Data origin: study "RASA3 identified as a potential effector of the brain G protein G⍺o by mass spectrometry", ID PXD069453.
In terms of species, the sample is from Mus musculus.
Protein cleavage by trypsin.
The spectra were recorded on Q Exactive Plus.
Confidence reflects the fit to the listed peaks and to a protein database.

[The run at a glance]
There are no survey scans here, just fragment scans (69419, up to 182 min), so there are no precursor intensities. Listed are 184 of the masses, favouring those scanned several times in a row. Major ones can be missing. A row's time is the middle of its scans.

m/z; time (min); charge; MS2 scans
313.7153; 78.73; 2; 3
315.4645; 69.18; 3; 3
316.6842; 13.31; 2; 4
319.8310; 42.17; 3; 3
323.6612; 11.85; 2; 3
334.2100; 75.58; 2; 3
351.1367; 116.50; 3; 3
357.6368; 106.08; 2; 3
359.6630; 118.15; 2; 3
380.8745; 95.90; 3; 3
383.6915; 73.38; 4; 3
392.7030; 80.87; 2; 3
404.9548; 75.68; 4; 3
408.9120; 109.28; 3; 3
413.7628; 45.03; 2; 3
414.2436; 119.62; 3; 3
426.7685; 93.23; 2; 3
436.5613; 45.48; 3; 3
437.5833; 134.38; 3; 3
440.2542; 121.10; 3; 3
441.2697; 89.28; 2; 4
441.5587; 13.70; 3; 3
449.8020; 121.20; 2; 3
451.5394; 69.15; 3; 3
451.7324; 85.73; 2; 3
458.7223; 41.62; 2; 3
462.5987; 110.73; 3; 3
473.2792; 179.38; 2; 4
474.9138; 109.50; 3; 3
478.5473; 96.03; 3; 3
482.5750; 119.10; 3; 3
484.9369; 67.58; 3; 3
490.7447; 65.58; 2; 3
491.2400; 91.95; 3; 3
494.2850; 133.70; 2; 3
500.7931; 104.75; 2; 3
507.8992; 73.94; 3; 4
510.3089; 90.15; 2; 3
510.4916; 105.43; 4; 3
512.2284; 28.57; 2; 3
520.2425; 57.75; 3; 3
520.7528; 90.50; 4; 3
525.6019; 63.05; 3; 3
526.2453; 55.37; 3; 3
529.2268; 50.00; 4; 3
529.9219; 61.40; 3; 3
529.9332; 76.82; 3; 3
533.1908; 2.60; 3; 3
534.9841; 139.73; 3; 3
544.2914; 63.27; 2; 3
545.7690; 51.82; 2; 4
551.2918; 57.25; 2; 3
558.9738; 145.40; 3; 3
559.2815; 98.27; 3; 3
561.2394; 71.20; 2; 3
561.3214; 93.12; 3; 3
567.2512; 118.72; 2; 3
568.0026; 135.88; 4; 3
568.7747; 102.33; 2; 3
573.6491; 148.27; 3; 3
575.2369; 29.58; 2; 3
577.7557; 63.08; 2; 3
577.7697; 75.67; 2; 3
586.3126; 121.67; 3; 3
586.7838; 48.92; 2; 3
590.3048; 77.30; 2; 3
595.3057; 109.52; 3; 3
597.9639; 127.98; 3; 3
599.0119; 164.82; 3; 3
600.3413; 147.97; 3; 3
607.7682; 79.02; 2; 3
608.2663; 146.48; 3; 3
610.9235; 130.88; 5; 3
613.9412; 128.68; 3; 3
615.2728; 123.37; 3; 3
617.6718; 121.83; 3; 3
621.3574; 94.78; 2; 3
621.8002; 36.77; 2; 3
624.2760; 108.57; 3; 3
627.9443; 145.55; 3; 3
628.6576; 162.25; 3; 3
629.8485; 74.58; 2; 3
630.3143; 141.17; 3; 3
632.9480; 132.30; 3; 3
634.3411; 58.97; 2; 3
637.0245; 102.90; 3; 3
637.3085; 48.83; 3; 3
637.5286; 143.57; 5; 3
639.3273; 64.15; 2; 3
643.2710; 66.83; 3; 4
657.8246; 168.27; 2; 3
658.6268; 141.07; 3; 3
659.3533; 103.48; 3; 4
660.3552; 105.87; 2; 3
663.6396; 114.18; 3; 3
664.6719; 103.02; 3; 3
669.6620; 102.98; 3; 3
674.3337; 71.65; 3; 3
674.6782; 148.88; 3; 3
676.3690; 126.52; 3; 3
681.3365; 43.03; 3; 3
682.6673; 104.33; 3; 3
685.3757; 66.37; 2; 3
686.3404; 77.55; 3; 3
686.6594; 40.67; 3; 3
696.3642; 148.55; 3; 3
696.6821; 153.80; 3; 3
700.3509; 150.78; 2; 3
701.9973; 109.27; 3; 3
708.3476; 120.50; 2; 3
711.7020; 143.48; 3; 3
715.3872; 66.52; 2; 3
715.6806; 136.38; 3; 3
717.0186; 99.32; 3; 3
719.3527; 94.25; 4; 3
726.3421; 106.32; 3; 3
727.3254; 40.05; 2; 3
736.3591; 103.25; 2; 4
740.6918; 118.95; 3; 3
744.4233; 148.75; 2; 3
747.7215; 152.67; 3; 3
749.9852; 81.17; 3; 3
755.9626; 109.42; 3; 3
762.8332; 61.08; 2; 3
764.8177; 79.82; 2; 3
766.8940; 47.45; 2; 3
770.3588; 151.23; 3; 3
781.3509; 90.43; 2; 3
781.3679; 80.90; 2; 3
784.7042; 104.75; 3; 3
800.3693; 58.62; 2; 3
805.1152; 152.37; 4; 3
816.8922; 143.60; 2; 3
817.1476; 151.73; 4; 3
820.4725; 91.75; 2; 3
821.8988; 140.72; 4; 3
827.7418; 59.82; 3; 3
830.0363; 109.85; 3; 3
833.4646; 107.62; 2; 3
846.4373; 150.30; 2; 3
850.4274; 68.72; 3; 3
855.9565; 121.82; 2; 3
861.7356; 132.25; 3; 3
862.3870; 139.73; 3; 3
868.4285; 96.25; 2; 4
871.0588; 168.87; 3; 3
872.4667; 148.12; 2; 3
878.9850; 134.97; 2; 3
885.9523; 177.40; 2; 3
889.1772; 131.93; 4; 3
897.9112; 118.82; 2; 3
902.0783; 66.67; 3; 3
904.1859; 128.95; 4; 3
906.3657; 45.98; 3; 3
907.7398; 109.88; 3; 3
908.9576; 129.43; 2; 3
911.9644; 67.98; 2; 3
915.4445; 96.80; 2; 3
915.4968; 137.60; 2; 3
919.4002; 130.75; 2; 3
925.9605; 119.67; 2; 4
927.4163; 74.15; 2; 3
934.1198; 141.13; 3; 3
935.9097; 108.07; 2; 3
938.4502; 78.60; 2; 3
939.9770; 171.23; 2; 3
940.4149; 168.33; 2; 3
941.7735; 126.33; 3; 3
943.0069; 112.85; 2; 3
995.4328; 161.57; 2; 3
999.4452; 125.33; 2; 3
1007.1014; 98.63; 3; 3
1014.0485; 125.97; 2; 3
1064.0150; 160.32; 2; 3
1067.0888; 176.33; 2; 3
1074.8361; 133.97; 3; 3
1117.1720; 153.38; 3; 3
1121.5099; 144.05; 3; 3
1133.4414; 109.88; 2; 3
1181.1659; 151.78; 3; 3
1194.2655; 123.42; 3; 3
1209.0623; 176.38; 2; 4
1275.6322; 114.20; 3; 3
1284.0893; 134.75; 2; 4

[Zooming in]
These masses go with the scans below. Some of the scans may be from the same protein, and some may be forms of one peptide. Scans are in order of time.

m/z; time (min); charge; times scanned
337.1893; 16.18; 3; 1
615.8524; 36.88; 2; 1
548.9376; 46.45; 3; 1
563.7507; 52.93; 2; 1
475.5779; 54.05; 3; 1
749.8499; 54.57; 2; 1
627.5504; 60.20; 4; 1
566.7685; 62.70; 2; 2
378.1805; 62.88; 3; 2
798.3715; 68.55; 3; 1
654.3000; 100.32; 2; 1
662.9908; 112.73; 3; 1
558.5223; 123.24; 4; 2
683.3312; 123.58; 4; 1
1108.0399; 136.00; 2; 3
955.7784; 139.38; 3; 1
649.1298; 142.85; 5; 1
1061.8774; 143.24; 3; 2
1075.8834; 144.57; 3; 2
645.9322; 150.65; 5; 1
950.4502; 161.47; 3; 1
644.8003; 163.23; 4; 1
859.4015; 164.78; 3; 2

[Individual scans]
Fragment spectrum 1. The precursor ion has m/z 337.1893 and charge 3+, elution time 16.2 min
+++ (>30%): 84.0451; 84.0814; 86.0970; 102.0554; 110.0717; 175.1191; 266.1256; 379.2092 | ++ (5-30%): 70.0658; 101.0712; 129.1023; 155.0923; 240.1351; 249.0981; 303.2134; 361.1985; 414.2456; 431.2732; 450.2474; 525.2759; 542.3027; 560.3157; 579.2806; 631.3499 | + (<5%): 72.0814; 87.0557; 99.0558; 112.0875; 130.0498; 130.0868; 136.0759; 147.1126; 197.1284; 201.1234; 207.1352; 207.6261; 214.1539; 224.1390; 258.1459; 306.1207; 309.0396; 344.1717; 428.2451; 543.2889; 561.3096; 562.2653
Fragment ions: 175.1191 y1 +R | 303.2134 y2 +K | 431.2732 y3 +Q | 560.3157 y4 +E | 631.3499 y5 +A | 266.1256 b2 +HQ | 379.2092 b3 +L | 450.2474 b4 +A | 579.2806 b5 +E | 414.2456 y3-NH3 | 207.6261 y3-NH3^2 | 542.3027 y4-H2O | 543.2889 y4-NH3 | 428.2451 y7-NH3^2 | 249.0981 b2-NH3 | 361.1985 b3-H2O | 562.2653 b5-NH3 | 84.0451 Imm-E-H2O | 84.0814 Imm-K-NH3 | 86.0970 Imm-L/I | 101.0712 Imm-Q | 102.0554 Imm-E | 110.0717 Imm-H | 112.0875 Imm-R-NH3
Shortlist:
#1 HQLAEQKR	0.99
From: E3 ubiquitin-protein ligase NRDP1 (Rnf41, Q8BH75)

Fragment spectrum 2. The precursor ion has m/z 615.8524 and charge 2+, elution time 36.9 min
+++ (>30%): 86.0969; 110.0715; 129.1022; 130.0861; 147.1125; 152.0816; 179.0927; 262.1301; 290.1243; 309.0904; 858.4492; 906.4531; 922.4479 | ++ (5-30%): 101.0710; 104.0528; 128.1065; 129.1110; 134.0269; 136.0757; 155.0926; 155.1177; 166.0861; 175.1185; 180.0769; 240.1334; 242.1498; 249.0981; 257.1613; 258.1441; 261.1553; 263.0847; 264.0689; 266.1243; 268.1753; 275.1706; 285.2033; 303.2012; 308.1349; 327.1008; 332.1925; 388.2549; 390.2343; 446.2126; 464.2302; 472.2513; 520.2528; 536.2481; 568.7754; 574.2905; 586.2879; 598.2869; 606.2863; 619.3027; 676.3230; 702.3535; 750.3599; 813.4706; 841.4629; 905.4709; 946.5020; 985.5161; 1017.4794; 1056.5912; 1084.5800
Fragment ions: 147.1125 y1 +K | 303.2012 y3 +GV | 390.2343 y4 +S | 946.5020 y9 | 285.2033 b2 +KR | 841.4629 b7 | 985.5161 b9 +SG | 1084.5800 b10 +V | 129.1022 y1-H2O | 130.0861 y1-NH3 | 268.1753 b2-NH3 | 813.4706 a7 | 1056.5912 a10 | 240.1334 int(ISG-H2O) | 258.1441 int(ISG) | 86.0969 Imm-L/I | 101.0710 Imm-Q | 104.0528 Imm-M
Shortlist:
#1 KRPMSQISGVK	0.99
From: 3',5'-cyclic-AMP phosphodiesterase 4D (Pde4d, Q01063)

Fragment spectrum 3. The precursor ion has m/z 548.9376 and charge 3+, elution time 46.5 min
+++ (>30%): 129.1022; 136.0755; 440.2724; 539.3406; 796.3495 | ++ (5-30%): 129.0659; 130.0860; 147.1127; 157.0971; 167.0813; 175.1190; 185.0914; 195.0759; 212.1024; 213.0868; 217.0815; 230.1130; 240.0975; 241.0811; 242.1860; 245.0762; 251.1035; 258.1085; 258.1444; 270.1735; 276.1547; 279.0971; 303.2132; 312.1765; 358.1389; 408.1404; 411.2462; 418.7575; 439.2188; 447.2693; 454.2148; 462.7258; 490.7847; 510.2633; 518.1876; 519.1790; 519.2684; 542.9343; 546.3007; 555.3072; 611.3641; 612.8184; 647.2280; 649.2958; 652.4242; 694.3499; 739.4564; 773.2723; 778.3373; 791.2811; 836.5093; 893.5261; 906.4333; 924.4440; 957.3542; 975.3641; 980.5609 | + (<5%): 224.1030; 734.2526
Fragment ions: 147.1127 y1 +K | 303.2132 y2 +R | 440.2724 y3 +H | 539.3406 y4 +V | 270.1735 y4^2 | 652.4242 y5 +I | 739.4564 y6 +S | 836.5093 y7 +P | 418.7575 y7^2 | 893.5261 y8 +G | 447.2693 y8^2 | 980.5609 y9 +S | 490.7847 y9^2 | 555.3072 y10^2 +E | 612.8184 y11^2 +D | 694.3499 y12^2 +Y | 258.1085 b2 +QE | 129.1022 y1-H2O | 130.0860 y1-NH3 | 546.3007 y10-H2O^2 | 240.0975 b2-H2O | 241.0811 b2-NH3 | 518.1876 b4-H2O | 647.2280 b5-H2O | 791.2811 b7-H2O | 975.3641 b9-H2O | 230.1130 a2 | 542.9343 precursor-H2O^3 | 157.0971 int(PS-CO) | 167.0813 int(PS-H2O) | 185.0914 int(PS) | 217.0815 int(ES) | 245.0762 int(DE) | 251.1035 int(YD-CO) | 279.0971 int(YD) | 408.1404 int(EYD) | 136.0755 Imm-Y
Shortlist:
#1 QEYDESGPSIVHRK	0.99
From: Actin, cytoplasmic 2 (Actg1, P63260) (or a close relative)

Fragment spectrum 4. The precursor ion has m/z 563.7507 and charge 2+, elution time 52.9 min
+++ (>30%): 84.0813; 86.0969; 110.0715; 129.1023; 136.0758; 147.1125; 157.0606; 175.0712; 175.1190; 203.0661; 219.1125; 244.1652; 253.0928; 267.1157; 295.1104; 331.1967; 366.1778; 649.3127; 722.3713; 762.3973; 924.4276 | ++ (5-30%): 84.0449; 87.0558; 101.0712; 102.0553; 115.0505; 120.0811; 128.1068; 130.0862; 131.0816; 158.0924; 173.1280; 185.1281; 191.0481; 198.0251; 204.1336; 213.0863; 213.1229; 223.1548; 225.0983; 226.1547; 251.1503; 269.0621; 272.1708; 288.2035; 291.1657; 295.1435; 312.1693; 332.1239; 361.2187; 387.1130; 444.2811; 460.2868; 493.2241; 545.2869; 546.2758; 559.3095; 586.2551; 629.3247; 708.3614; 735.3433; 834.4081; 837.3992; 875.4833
Fragment ions: 147.1125 y1 +K | 244.1652 y2 +P | 331.1967 y3 +S | 444.2811 y4 +L | 559.3095 y5 +D | 722.3713 y6 +Y | 837.3992 y7 +D | 924.4276 y8 +S | 203.0661 b2 +SD | 129.1023 y1-H2O | 130.0862 y1-NH3 | 226.1547 y2-H2O | 387.1130 b4-H2O | 175.0712 a2 | 84.0813 Imm-K-NH3 | 86.0969 Imm-L/I | 136.0758 Imm-Y
Shortlist:
#1 SDSDYDLSPK	0.99
From: 3',5'-cyclic-AMP phosphodiesterase 4D (Pde4d, Q01063)

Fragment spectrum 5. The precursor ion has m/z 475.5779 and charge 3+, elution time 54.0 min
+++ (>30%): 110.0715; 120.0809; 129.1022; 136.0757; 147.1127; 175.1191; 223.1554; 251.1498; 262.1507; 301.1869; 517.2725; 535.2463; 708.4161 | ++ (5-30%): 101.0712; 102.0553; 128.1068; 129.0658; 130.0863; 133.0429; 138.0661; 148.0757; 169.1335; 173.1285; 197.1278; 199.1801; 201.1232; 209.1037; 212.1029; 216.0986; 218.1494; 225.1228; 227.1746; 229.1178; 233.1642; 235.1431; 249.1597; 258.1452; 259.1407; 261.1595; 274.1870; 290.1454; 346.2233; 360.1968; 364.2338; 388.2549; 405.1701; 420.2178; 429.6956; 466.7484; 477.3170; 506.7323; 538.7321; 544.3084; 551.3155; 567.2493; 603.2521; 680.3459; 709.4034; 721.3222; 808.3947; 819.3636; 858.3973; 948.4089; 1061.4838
Fragment ions: 147.1127 y1 +K | 301.1869 y3 +GP | 544.3084 y5 +KD | 819.3636 y7 +C(+57.02)D | 948.4089 y8 +E | 1061.4838 y9 +L | 251.1498 b2 +HL | 364.2338 b3 +L | 477.3170 b4 +L | 129.1022 y1-H2O | 130.0863 y1-NH3 | 346.2233 b3-H2O | 223.1554 a2 | 102.0553 Imm-E | 110.0715 Imm-H | 133.0429 Imm-C(cam)
Shortlist:
#1 HLLLEC(+57.02)DKDGPK	0.99
From: NACHT and WD repeat domain-containing protein 2 (Nwd2, Q6P5U7)

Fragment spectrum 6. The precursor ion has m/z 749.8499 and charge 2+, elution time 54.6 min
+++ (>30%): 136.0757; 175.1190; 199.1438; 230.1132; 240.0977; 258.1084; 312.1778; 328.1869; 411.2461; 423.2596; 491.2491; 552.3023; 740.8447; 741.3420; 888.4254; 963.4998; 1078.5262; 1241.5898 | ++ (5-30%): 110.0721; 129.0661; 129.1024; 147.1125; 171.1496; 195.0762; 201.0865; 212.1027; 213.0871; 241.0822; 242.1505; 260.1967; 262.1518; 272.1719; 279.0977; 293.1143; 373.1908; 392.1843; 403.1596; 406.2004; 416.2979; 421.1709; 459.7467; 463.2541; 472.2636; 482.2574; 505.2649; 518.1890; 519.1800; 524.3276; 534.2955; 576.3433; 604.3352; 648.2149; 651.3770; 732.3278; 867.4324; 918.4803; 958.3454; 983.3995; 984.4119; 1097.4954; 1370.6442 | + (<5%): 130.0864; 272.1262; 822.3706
Fragment ions: 175.1190 y1 +R | 312.1778 y2 +H | 411.2461 y3 +V | 524.3276 y4 +I | 963.4998 y9 | 482.2574 y9^2 | 1078.5262 y10 +D | 1241.5898 y11 +Y | 1370.6442 y12 +E | 258.1084 b2 +QE | 421.1709 b3 +Y | 240.0977 b2-H2O | 241.0822 b2-NH3 | 403.1596 b3-H2O | 518.1890 b4-H2O | 648.2149 b5-NH3 | 958.3454 b9-NH3 | 230.1132 a2 | 740.8447 precursor-H2O^2 | 741.3420 precursor-NH3^2 | 279.0977 int(YD) | 293.1143 int(EY) | 110.0721 Imm-H | 136.0757 Imm-Y
Shortlist:
#1 QEYDESGPS(-18.01)IVHR	0.45
#2 QEYDES(-18.01)GPSIVHR	0.40
#3 QEYDE(-18.01)SGPSIVHR	0.05
The peaks do not settle the modification site.
From: Actin, cytoplasmic 2 (Actg1, P63260) (or a close relative)

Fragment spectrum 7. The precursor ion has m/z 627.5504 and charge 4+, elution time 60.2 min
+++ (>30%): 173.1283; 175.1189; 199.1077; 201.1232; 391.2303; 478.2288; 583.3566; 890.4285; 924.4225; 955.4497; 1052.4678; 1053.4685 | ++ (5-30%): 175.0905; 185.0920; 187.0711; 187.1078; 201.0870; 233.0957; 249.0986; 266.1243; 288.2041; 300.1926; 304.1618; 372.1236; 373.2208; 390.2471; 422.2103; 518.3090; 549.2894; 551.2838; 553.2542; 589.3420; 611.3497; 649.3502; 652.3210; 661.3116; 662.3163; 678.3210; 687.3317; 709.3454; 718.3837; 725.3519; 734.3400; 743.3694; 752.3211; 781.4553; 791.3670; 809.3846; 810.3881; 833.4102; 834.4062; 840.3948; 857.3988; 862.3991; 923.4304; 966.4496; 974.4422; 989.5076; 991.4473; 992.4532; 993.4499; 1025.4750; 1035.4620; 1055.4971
Fragment ions: 175.1189 y1 +R | 390.2471 y3 +SK | 518.3090 y4 +Q | 589.3420 y5 +A | 718.3837 y6 +E | 833.4102 y7 +D | 890.4285 y8 +G | 989.5076 y9 +V | 834.4062 y15^2 | 266.1243 b2 +HQ | 422.2103 b4 +GV | 553.2542 b5 +M | 652.3210 b6 +V | 709.3454 b7 +G | 840.3948 b8 +M | 1025.4750 b10 +GQ | 678.3210 b13^2 +KDS | 809.3846 b15^2 +YV | 373.2208 y3-NH3 | 249.0986 b2-NH3
Shortlist:
#1 HQGVMVGMGQKDSYVGDEAQSKR	0.99
From: Actin, cytoplasmic 2 (Actg1, P63260) (or a close relative)

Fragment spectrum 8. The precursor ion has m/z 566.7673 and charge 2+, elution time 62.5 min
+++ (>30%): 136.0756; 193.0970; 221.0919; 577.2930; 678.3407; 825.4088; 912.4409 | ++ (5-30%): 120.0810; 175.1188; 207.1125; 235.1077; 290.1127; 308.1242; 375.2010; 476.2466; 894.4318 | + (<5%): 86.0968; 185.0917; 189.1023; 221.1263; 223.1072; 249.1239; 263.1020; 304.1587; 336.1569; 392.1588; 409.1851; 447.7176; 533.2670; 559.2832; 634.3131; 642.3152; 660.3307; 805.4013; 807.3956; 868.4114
Fragment ions: 175.1188 y1 +R | 304.1587 y2 +E | 375.2010 y3 +A | 476.2466 y4 +T | 577.2930 y5 +T | 678.3407 y6 +T | 825.4088 y7 +F | 912.4409 y8 +S | 221.0919 b2 +GY | 308.1242 b3 +S | 559.2832 y5-H2O | 660.3307 y6-H2O | 807.3956 y7-H2O | 894.4318 y8-H2O | 447.7176 y8-H2O^2 | 290.1127 b3-H2O | 193.0970 a2 | 207.1125 int(SF-CO) | 221.1263 int(FT-CO) | 235.1077 int(SF) | 249.1239 int(FT) | 336.1569 int(SFT) | 120.0810 Imm-F | 136.0756 Imm-Y
Shortlist:
#1 GYSFTTTAER	0.99
From: Actin, cytoplasmic 2 (Actg1, P63260) (or a close relative)

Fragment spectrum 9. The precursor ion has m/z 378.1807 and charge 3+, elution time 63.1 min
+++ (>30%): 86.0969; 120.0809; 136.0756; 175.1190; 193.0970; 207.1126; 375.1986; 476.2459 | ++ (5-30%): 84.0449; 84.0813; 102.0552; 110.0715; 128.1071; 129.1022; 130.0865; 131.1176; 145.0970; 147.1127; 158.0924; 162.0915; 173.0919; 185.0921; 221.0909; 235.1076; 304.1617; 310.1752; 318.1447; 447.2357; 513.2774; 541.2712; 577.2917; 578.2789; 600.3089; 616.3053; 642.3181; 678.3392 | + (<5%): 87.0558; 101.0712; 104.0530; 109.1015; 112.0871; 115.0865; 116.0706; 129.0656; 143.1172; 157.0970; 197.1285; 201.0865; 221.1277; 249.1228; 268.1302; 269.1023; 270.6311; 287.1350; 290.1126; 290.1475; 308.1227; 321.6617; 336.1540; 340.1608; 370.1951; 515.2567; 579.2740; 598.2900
Same neutral mass as scan 8, at another charge. Recurring here: scan 8's b2, b3, y1, y2, y3, y4, y5 and y6.
Fragment ions: 175.1190 y1 +R | 304.1617 y2 +E | 375.1986 y3 +A | 476.2459 y4 +T | 577.2917 y5 +T | 678.3392 y6 +T | 221.0909 b2 +GY | 308.1227 b3 +S | 158.0924 y1-NH3 | 287.1350 y2-NH3 | 290.1126 b3-H2O | 193.0970 a2 | 145.0970 int(TA-CO) | 173.0919 int(TA) | 201.0865 int(AE) | 207.1126 int(SF-CO) | 221.1277 int(FT-CO) | 235.1076 int(SF) | 249.1228 int(FT) | 318.1447 int(SFT-H2O) | 336.1540 int(SFT) | 84.0449 Imm-E-H2O | 102.0552 Imm-E | 112.0871 Imm-R-NH3 | 120.0809 Imm-F | 136.0756 Imm-Y
Shortlist:
#1 GYSFTTTAER	0.99
From: Actin, cytoplasmic 2 (Actg1, P63260) (or a close relative)

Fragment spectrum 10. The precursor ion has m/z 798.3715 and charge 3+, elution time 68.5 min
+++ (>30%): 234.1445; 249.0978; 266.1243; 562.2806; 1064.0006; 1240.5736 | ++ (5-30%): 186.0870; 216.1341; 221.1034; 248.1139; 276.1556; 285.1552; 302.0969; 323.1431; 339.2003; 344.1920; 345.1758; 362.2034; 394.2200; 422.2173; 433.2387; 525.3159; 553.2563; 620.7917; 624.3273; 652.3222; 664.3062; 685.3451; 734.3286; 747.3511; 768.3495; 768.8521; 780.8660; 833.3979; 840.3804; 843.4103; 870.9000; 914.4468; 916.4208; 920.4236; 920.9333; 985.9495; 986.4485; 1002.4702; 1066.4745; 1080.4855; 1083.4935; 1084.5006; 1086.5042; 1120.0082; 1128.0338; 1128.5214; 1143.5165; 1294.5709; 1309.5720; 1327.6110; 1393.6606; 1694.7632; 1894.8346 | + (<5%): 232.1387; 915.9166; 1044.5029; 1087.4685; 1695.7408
Fragment ions: -
Shortlist: no confident match

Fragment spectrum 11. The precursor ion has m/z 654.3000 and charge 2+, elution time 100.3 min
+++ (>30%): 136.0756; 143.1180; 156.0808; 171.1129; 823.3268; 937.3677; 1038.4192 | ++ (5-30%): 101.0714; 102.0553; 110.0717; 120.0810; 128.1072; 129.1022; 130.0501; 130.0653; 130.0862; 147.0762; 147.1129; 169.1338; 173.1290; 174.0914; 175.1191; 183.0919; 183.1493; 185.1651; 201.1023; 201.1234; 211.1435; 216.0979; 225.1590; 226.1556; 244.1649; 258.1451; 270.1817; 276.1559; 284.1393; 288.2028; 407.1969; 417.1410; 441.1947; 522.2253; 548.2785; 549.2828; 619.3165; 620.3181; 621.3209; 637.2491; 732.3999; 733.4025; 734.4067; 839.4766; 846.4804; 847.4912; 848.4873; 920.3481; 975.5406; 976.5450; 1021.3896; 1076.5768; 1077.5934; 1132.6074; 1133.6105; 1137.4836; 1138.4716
Fragment ions: 147.1129 y1 +K | 276.1559 y2 +E | 407.1969 y3 +M | 522.2253 y4 +D | 637.2491 y5 +D | 823.3268 y6 +W | 937.3677 y7 +N | 1038.4192 y8 +T | 1137.4836 y9 +V | 171.1129 b2 +GI | 270.1817 b3 +V | 129.1022 y1-H2O | 130.0862 y1-NH3 | 258.1451 y2-H2O | 920.3481 y7-NH3 | 1021.3896 y8-NH3 | 143.1180 a2 | 173.1290 int(VT-CO) | 201.1234 int(VT) | 216.0979 int(TN) | 417.1410 int(WDD) | 102.0553 Imm-E
Shortlist:
#1 GIVTNWDDMEK	0.99
From: Actin, cytoplasmic 2 (Actg1, P63260) (or a close relative)

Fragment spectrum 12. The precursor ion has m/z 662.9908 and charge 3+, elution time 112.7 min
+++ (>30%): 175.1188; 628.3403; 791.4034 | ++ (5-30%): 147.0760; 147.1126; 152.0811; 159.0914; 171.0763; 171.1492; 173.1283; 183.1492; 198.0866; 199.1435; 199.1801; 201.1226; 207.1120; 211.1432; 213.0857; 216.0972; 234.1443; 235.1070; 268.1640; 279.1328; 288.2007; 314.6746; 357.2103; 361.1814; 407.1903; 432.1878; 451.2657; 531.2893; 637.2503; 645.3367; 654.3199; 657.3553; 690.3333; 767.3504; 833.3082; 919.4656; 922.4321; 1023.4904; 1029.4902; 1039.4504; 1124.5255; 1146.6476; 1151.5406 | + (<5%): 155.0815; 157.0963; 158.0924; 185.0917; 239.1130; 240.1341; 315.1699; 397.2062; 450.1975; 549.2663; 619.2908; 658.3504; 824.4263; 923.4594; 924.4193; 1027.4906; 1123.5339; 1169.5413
Fragment ions: 175.1188 y1 +R | 361.1814 y3 +AD | 531.2893 y5 +GI | 628.3403 y6 +P | 314.6746 y6^2 | 791.4034 y7 +Y | 1023.4904 y9 +TM | 235.1070 b2 +YA | 450.1975 b4 +NT | 549.2663 b5 +V | 158.0924 y1-NH3 | 432.1878 b4-H2O | 207.1120 a2 | 155.0815 int(PG) | 173.1283 int(TV-CO) | 198.0866 int(NT-H2O) | 201.1226 int(TV) | 216.0972 int(NT) | 268.1640 int(PGI) | 357.2103 int(VLSG)
Shortlist:
#1 YANTVLSGGTTMYPGIADR	0.50
#2 YANTVLSGGTTMYPGLADR	0.50
Leucine and isoleucine cannot be told apart here.
From: Actin, cytoplasmic 2 (Actg1, P63260) (or a close relative)

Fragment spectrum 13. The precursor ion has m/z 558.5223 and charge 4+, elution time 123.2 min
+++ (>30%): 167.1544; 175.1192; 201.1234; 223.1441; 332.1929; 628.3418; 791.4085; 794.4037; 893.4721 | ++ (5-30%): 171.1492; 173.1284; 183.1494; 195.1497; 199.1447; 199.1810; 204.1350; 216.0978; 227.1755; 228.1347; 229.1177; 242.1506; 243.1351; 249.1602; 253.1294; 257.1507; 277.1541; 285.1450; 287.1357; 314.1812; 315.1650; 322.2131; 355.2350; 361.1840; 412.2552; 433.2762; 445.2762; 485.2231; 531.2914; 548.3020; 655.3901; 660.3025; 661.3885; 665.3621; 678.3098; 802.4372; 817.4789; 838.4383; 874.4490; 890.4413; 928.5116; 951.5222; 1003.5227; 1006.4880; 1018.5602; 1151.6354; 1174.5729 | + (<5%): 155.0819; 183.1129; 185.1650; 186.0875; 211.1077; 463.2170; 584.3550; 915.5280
Fragment ions: 175.1192 y1 +R | 361.1840 y3 +AD | 531.2914 y5 +GI | 628.3418 y6 +P | 791.4085 y7 +Y | 229.1177 b2 +DL | 463.2170 b4 +YA | 678.3098 b6 +NT | 211.1077 b2-H2O | 660.3025 b6-H2O | 1174.5729 b12-H2O | 201.1234 a2 | 216.0978 int(GGT) | 242.1506 int(GIA) | 287.1357 int(ANT) | 315.1650 int(NTV)
Shortlist:
#1 DLYANTVLSGGTTM(+15.99)YPGIADR	0.45
#2 DLYANTVLSGGTTM(+15.99)YPGLADR	0.45
Leucine and isoleucine cannot be told apart here.
From: Actin, cytoplasmic 2 (Actg1, P63260) (or a close relative)

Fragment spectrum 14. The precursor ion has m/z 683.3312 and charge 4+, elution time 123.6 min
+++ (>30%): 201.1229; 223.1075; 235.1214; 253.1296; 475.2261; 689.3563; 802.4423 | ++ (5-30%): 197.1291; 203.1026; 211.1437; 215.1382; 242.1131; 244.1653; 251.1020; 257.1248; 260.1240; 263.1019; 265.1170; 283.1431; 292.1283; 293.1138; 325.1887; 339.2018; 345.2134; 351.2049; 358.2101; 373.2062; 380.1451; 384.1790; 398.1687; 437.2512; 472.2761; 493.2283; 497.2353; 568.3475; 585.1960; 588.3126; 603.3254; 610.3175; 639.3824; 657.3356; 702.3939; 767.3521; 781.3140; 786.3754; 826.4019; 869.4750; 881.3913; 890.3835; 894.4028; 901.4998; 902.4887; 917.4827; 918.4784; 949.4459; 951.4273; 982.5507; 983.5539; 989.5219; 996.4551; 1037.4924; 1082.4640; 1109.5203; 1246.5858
Fragment ions: 253.1296 y2 +PH | 437.2512 y4 +AL | 657.3356 y6 +GY | 786.3754 y7 +E | 949.4459 y8 +Y | 475.2261 y8^2 | 203.1026 b2 +TT | 260.1240 b3 +G | 373.2062 b4 +I | 472.2761 b5 +V | 1037.4924 b20^2 | 242.1131 b3-H2O | 345.2134 a4 | 292.1283 int(GYA)
Shortlist:
#1 TTGIVMDSGDGVTHTVPIYEGYALPH	0.90
From: Actin, cytoplasmic 2 (Actg1, P63260) (or a close relative)

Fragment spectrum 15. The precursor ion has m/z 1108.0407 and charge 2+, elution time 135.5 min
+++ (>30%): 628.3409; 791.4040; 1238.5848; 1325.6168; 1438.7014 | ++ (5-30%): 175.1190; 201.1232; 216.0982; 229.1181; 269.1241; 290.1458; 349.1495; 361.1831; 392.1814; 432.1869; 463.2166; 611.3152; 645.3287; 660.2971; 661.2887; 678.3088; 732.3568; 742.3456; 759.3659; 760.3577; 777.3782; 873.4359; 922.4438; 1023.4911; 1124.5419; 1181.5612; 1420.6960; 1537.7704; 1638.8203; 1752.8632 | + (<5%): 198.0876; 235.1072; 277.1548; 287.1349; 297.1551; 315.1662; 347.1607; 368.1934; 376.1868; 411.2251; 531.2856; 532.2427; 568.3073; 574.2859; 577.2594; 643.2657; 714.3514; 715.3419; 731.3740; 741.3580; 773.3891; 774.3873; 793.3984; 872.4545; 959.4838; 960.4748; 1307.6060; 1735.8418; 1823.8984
Fragment ions: 175.1190 y1 +R | 290.1458 y2 +D | 361.1831 y3 +A | 531.2856 y5 +GI | 628.3409 y6 +P | 791.4040 y7 +Y | 922.4438 y8 +M | 1023.4911 y9 +T | 1124.5419 y10 +T | 1181.5612 y11 +G | 1238.5848 y12 +G | 1325.6168 y13 +S | 1438.7014 y14 +L | 1537.7704 y15 +V | 1638.8203 y16 +T | 1752.8632 y17 +N | 1823.8984 y18 +A | 229.1181 b2 +DL | 392.1814 b3 +Y | 463.2166 b4 +A | 577.2594 b5 +N | 678.3088 b6 +T | 777.3782 b7 +V | 611.3152 y6-NH3 | 773.3891 y7-H2O | 1307.6060 y13-H2O | 1420.6960 y14-H2O | 1735.8418 y17-NH3 | 660.2971 b6-H2O | 661.2887 b6-NH3 | 759.3659 b7-H2O | 760.3577 b7-NH3 | 872.4545 b8-H2O | 873.4359 b8-NH3 | 959.4838 b9-H2O | 960.4748 b9-NH3 | 201.1232 a2 | 198.0876 int(NT-H2O) | 216.0982 int(NT) | 235.1072 int(YA) | 269.1241 int(ANT-H2O) | 277.1548 int(LY) | 287.1349 int(ANT) | 297.1551 int(NTV-H2O) | 315.1662 int(NTV) | 349.1495 int(YAN)
Shortlist:
#1 DLYANTVLSGGTTMYPGIADR	0.50
#2 DLYANTVLSGGTTMYPGLADR	0.50
Leucine and isoleucine cannot be told apart here.
From: Actin, cytoplasmic 2 (Actg1, P63260) (or a close relative)

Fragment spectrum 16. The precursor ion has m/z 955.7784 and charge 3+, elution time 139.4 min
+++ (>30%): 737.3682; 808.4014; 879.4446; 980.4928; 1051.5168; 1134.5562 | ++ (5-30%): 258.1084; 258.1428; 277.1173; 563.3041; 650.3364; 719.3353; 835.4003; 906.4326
Fragment ions: -
Shortlist: none found

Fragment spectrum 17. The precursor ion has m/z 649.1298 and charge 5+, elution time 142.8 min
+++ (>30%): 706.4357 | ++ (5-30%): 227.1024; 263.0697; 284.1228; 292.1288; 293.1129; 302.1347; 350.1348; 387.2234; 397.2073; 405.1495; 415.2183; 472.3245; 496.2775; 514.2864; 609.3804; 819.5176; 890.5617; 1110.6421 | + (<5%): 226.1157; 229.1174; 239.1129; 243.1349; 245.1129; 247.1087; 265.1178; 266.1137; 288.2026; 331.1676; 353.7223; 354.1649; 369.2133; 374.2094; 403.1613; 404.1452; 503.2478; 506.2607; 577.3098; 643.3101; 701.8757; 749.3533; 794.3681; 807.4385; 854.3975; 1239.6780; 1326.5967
Fragment ions: 288.2026 y2 +LR | 472.3245 y4 +AI | 609.3804 y5 +H | 706.4357 y6 +P | 353.7223 y6^2 | 819.5176 y7 +L | 890.5617 y8 +A | 1110.6421 y10 +GY | 1239.6780 y11 +E | 701.8757 y12^2 +Y | 245.1129 b2 +(+42.01)-TT | 302.1347 b3 +G | 415.2183 b4 +I | 514.2864 b5 +V | 227.1024 b2-H2O | 284.1228 b3-H2O | 397.2073 b4-H2O | 496.2775 b5-H2O | 643.3101 b6-H2O | 387.2234 a4 | 239.1129 int(TH) | 247.1087 int(VM(+15.99)) | 263.0697 int(M(+15.99)D) | 265.1178 int(YE-CO) | 292.1288 int(GYA) | 293.1129 int(YE) | 350.1348 int(YEG) | 374.2094 int(PIY) | 503.2478 int(PIYE)
Shortlist:
#1 (+42.01)-TTGIVM(+15.99)DSGDGVTHTVPIYEGYALPHAILR	0.35
From: Actin, cytoplasmic 2 (Actg1, P63260) (or a close relative), if the peptide is right

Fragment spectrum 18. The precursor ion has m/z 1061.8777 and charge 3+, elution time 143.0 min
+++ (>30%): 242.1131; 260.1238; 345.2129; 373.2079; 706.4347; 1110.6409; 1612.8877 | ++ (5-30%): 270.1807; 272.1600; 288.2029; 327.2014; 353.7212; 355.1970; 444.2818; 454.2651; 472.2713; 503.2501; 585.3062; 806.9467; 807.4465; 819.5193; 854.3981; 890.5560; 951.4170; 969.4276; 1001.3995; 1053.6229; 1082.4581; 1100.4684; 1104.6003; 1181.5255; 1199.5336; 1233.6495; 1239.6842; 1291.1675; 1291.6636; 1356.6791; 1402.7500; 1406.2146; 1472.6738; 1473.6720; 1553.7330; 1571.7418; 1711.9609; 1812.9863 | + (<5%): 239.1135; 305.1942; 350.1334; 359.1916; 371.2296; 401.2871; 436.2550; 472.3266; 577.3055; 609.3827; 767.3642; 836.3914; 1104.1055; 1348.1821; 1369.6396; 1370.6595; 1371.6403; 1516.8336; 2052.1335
Relative to scan 14, this peptide measures about 453.32 Da heavier. Shared peaks include scan 14's b3, b4 and b5. Moved by the same mass: scan 14's y2 to 706.4347 (y6 here), y4 to 890.5560 (y8 here), y6 to 1110.6409 (y10 here), y7 to 1239.6842 (y11 here), y8 to 1402.7500 (y12 here).
Fragment ions: 288.2029 y2 +LR | 401.2871 y3 +I | 472.3266 y4 +A | 609.3827 y5 +H | 305.1942 y5^2 | 706.4347 y6 +P | 353.7212 y6^2 | 819.5193 y7 +L | 890.5560 y8 +A | 1053.6229 y9 +Y | 1110.6409 y10 +G | 1239.6842 y11 +E | 1402.7500 y12 +Y | 1612.8877 y14 +PI | 806.9467 y14^2 | 1711.9609 y15 +V | 1812.9863 y16 +T | 1104.1055 y20^2 | 1233.6495 y23^2 +SGD | 1291.1675 y24^2 +D | 1406.2146 y26^2 +VM | 260.1238 b3 +TTG | 373.2079 b4 +I | 472.2713 b5 +V | 1472.6738 b15 | 1571.7418 b16 +V | 345.2129 y6-NH3^2 | 242.1131 b3-H2O | 355.1970 b4-H2O | 454.2651 b5-H2O | 585.3062 b6-H2O | 1553.7330 b16-H2O | 444.2818 a5 | 239.1135 int(TH) | 270.1807 int(GIV) | 272.1600 int(TGI) | 350.1334 int(YEG) | 371.2296 int(TGIV) | 503.2501 int(PIYE) | 807.4465 y14^2 isotope | 1104.6003 y20^2 isotope | 1291.6636 y24^2 isotope | 1473.6720 b15 isotope
Shortlist:
#1 TTGIVMDSGDGVTHTVPIYEGYALPHAILR	0.99
From: Actin, cytoplasmic 2 (Actg1, P63260) (or a close relative)

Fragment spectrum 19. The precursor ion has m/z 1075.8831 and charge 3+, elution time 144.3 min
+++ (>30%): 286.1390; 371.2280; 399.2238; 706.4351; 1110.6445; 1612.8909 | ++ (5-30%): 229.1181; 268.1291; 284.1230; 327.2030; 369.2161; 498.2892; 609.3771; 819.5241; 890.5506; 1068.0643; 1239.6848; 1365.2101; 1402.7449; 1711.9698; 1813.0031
Fragment ions: 609.3771 y5 | 706.4351 y6 +P | 819.5241 y7 +L | 890.5506 y8 +A | 1110.6445 y10 +GY | 1239.6848 y11 +E | 1402.7449 y12 +Y | 1612.8909 y14 +PI | 1711.9698 y15 +V | 1813.0031 y16 +T | 229.1181 b2 +(+26.02)-TT | 286.1390 b3 +G | 399.2238 b4 +I | 498.2892 b5 +V | 268.1291 b3-H2O | 371.2280 a4
Shortlist:
#1 (+26.02)-TTGIVM(+15.99)DSGDGVTHTVPIYEGYALPHAILR	0.40
From: Actin, cytoplasmic 2 (Actg1, P63260) (or a close relative), if the peptide is right

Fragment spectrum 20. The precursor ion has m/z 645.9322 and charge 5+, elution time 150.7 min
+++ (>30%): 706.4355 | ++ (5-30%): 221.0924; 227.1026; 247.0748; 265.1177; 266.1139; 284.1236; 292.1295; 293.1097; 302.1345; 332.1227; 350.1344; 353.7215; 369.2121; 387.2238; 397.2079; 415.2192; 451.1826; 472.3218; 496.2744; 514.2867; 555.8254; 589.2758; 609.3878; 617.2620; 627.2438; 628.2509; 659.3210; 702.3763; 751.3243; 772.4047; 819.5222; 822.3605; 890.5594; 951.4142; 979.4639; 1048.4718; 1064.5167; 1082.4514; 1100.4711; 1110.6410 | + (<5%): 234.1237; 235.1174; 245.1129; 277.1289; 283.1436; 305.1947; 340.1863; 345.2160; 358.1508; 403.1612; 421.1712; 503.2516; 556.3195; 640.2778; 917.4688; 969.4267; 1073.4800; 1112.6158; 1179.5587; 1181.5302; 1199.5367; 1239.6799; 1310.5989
Fragment ions: 472.3218 y4 | 609.3878 y5 +H | 305.1947 y5^2 | 706.4355 y6 +P | 353.7215 y6^2 | 819.5222 y7 +L | 890.5594 y8 +A | 1110.6410 y10 +GY | 555.8254 y10^2 | 1239.6799 y11 +E | 245.1129 b2 +(+42.01)-TT | 302.1345 b3 +G | 415.2192 b4 +I | 514.2867 b5 +V | 227.1026 b2-H2O | 284.1236 b3-H2O | 397.2079 b4-H2O | 496.2744 b5-H2O | 387.2238 a4 | 221.0924 int(GY) | 235.1174 int(PH) | 247.0748 int(MD) | 292.1295 int(GYA) | 332.1227 int(YEG-H2O) | 350.1344 int(YEG) | 421.1712 int(EGYA) | 503.2516 int(PIYE)
Shortlist:
#1 (+42.01)-TTGIVMDSGDGVTHTVPIYEGYALPHAILR	0.40
From: Actin, cytoplasmic 2 (Actg1, P63260) (or a close relative), if the peptide is right

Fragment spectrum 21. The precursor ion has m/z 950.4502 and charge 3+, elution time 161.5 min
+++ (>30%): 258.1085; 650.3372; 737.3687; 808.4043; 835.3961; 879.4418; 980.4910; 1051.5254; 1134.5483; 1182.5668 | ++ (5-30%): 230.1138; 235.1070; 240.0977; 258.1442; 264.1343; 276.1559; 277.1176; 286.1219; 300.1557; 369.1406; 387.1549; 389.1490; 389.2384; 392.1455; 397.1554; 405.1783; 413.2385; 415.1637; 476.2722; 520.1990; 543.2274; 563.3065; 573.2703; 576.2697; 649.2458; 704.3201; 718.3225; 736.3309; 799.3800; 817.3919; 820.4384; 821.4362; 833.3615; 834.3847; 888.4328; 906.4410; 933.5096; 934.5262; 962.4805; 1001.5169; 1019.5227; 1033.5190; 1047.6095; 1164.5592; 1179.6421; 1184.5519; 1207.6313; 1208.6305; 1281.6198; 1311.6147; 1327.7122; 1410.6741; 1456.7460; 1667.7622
Fragment ions: 276.1559 y2 +EK | 389.2384 y3 +L | 476.2722 y4 +S | 563.3065 y5 +S | 650.3372 y6 +S | 737.3687 y7 +S | 808.4043 y8 +A | 879.4418 y9 +A | 980.4910 y10 +T | 1051.5254 y11 +A | 1182.5668 y12 +M | 1311.6147 y13 +E | 300.1557 b2 +(+42.01)-EK | 413.2385 b3 +L | 573.2703 b4 +C(+57.02) | 736.3309 b5 +Y | 835.3961 b6 +V | 906.4410 b7 +A | 1019.5227 b8 +L | 1134.5483 b9 +D | 1281.6198 b10 +F | 1410.6741 b11 +E | 1667.7622 b13 +QE | 834.3847 b13^2 | 258.1442 y2-H2O | 962.4805 y10-H2O | 1033.5190 y11-H2O | 1164.5592 y12-H2O | 718.3225 b5-H2O | 817.3919 b6-H2O | 888.4328 b7-H2O | 1001.5169 b8-H2O | 230.1138 int(AAS) | 240.0977 int(EQ-H2O) | 258.1085 int(EQ) | 277.1176 int(FE) | 389.1490 int(QEM) | 392.1455 int(DFE) | 405.1783 int(FEQ)
Shortlist:
#1 (+42.01)-EKLC(+57.02)YVALDFEQEMATAASSSSLEK	0.60
From: Actin, cytoplasmic 2 (Actg1, P63260) (or a close relative), if the peptide is right

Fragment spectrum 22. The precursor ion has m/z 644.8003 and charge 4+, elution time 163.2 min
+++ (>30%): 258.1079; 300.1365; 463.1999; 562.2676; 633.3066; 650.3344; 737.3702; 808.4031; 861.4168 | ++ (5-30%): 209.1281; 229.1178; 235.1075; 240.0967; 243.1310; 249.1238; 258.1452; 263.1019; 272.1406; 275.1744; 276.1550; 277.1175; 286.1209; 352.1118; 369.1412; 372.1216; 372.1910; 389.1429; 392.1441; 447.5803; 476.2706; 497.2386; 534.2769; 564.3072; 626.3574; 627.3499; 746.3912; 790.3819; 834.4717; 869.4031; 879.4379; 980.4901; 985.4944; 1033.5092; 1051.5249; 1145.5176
Fragment ions: 276.1550 y2 +EK | 476.2706 y4 +SL | 650.3344 y6 +SS | 737.3702 y7 +S | 808.4031 y8 +A | 879.4379 y9 +A | 980.4901 y10 +T | 1051.5249 y11 +A | 300.1365 b2 +(+26.02)-LC(+57.02) | 463.1999 b3 +Y | 562.2676 b4 +V | 633.3066 b5 +A | 746.3912 b6 +L | 861.4168 b7 +D | 258.1452 y2-H2O | 1033.5092 y11-H2O | 272.1406 a2 | 534.2769 a4 | 229.1178 int(LD) | 235.1075 int(DF-CO) | 240.0967 int(EQ-H2O) | 249.1238 int(FE-CO) | 258.1079 int(EQ) | 263.1019 int(DF) | 277.1175 int(FE) | 392.1441 int(DFE)
Shortlist:
#1 (+26.02)-LC(+57.02)YVALDFEQEMATAASSSSLEK	0.90
From: Actin, cytoplasmic 2 (Actg1, P63260) (or a close relative)

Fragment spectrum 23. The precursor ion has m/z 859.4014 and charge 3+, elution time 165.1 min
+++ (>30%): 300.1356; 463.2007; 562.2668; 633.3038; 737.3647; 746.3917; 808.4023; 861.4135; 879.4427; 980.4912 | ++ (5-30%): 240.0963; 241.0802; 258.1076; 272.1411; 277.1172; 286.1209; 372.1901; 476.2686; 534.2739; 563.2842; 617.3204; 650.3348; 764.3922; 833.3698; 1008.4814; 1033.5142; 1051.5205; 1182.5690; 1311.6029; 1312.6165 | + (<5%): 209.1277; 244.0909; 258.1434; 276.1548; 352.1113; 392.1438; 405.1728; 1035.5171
Same neutral mass as scan 22, in a different charge state, but 2 min later. Shared peaks include scan 22's y2, y4, y6, y7, y8, y9, y10 and y11.
Fragment ions: 276.1548 y2 +EK | 476.2686 y4 +SL | 650.3348 y6 +SS | 737.3647 y7 +S | 808.4023 y8 +A | 879.4427 y9 +A | 980.4912 y10 +T | 1051.5205 y11 +A | 1182.5690 y12 +M | 1311.6029 y13 +E | 300.1356 b2 +(+26.02)-LC(+57.02) | 463.2007 b3 +Y | 562.2668 b4 +V | 633.3038 b5 +A | 746.3917 b6 +L | 861.4135 b7 +D | 1008.4814 b8 +F | 258.1434 y2-H2O | 1033.5142 y11-H2O | 272.1411 a2 | 534.2739 a4 | 240.0963 int(EQ-H2O) | 258.1076 int(EQ) | 277.1172 int(FE) | 392.1438 int(DFE) | 405.1728 int(FEQ) | 1312.6165 y13 isotope
Shortlist:
#1 (+26.02)-LC(+57.02)YVALDFEQEMATAASSSSLEK	0.90
From: Actin, cytoplasmic 2 (Actg1, P63260) (or a close relative)

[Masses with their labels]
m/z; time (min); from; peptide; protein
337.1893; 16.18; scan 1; HQLAEQKR; Rnf41
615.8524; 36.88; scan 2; KRPMSQISGVK; Pde4d
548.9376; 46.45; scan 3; QEYDESGPSIVHRK; Actg1 (or a close relative)
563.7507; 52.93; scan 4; SDSDYDLSPK; Pde4d
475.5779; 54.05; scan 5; HLLLEC(+57.02)DKDGPK; Nwd2
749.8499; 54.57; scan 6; QEYDESGPS(-18.01)IVHR (site uncertain); Actg1 (or a close relative)
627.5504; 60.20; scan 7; HQGVMVGMGQKDSYVGDEAQSKR; Actg1 (or a close relative)
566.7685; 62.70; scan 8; GYSFTTTAER; Actg1 (or a close relative)
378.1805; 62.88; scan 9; GYSFTTTAER; Actg1 (or a close relative)
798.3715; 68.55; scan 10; no label; -
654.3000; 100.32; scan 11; GIVTNWDDMEK; Actg1 (or a close relative)
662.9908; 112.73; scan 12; YANTVLSGGTTMYPGIADR (I or L uncertain); Actg1 (or a close relative)
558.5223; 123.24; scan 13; DLYANTVLSGGTTM(+15.99)YPGIADR (I or L uncertain); Actg1 (or a close relative)
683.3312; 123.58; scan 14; TTGIVMDSGDGVTHTVPIYEGYALPH; Actg1 (or a close relative)
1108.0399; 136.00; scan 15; DLYANTVLSGGTTMYPGIADR (I or L uncertain); Actg1 (or a close relative)
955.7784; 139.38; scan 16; no label; -
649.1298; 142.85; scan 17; (+42.01)-TTGIVM(+15.99)DSGDGVTHTVPIYEGYALPHAILR (only a guess); Actg1 (or a close relative), if the peptide is right
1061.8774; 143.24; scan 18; TTGIVMDSGDGVTHTVPIYEGYALPHAILR; Actg1 (or a close relative)
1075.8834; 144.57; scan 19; (+26.02)-TTGIVM(+15.99)DSGDGVTHTVPIYEGYALPHAILR (only a guess); Actg1 (or a close relative), if the peptide is right
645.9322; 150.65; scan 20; (+42.01)-TTGIVMDSGDGVTHTVPIYEGYALPHAILR (only a guess); Actg1 (or a close relative), if the peptide is right
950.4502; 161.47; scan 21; (+42.01)-EKLC(+57.02)YVALDFEQEMATAASSSSLEK (uncertain); Actg1 (or a close relative), if the peptide is right
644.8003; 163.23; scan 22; (+26.02)-LC(+57.02)YVALDFEQEMATAASSSSLEK; Actg1 (or a close relative)
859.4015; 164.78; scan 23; (+26.02)-LC(+57.02)YVALDFEQEMATAASSSSLEK; Actg1 (or a close relative)

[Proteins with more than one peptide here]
- Scans 2 and 4: 2 peptides of 3',5'-cyclic-AMP phosphodiesterase 4D (Pde4d, Q01063). These scans cover residues 134-143 and 297-307 of its 747 residues.
- Scans 3, 6, 7, 8, 9, 11, 12, 13, 14, 15, 18, 22 and 23: 10 peptides of Actin, cytoplasmic 2 (Actg1, P63260). These scans cover residues 40-62, 74-84, 148-177, 197-206, 216-238, 292-312 and 360-373 of its 375 residues. Each could also come from a close relative. Scans 17, 19, 20 and 21 may belong here too.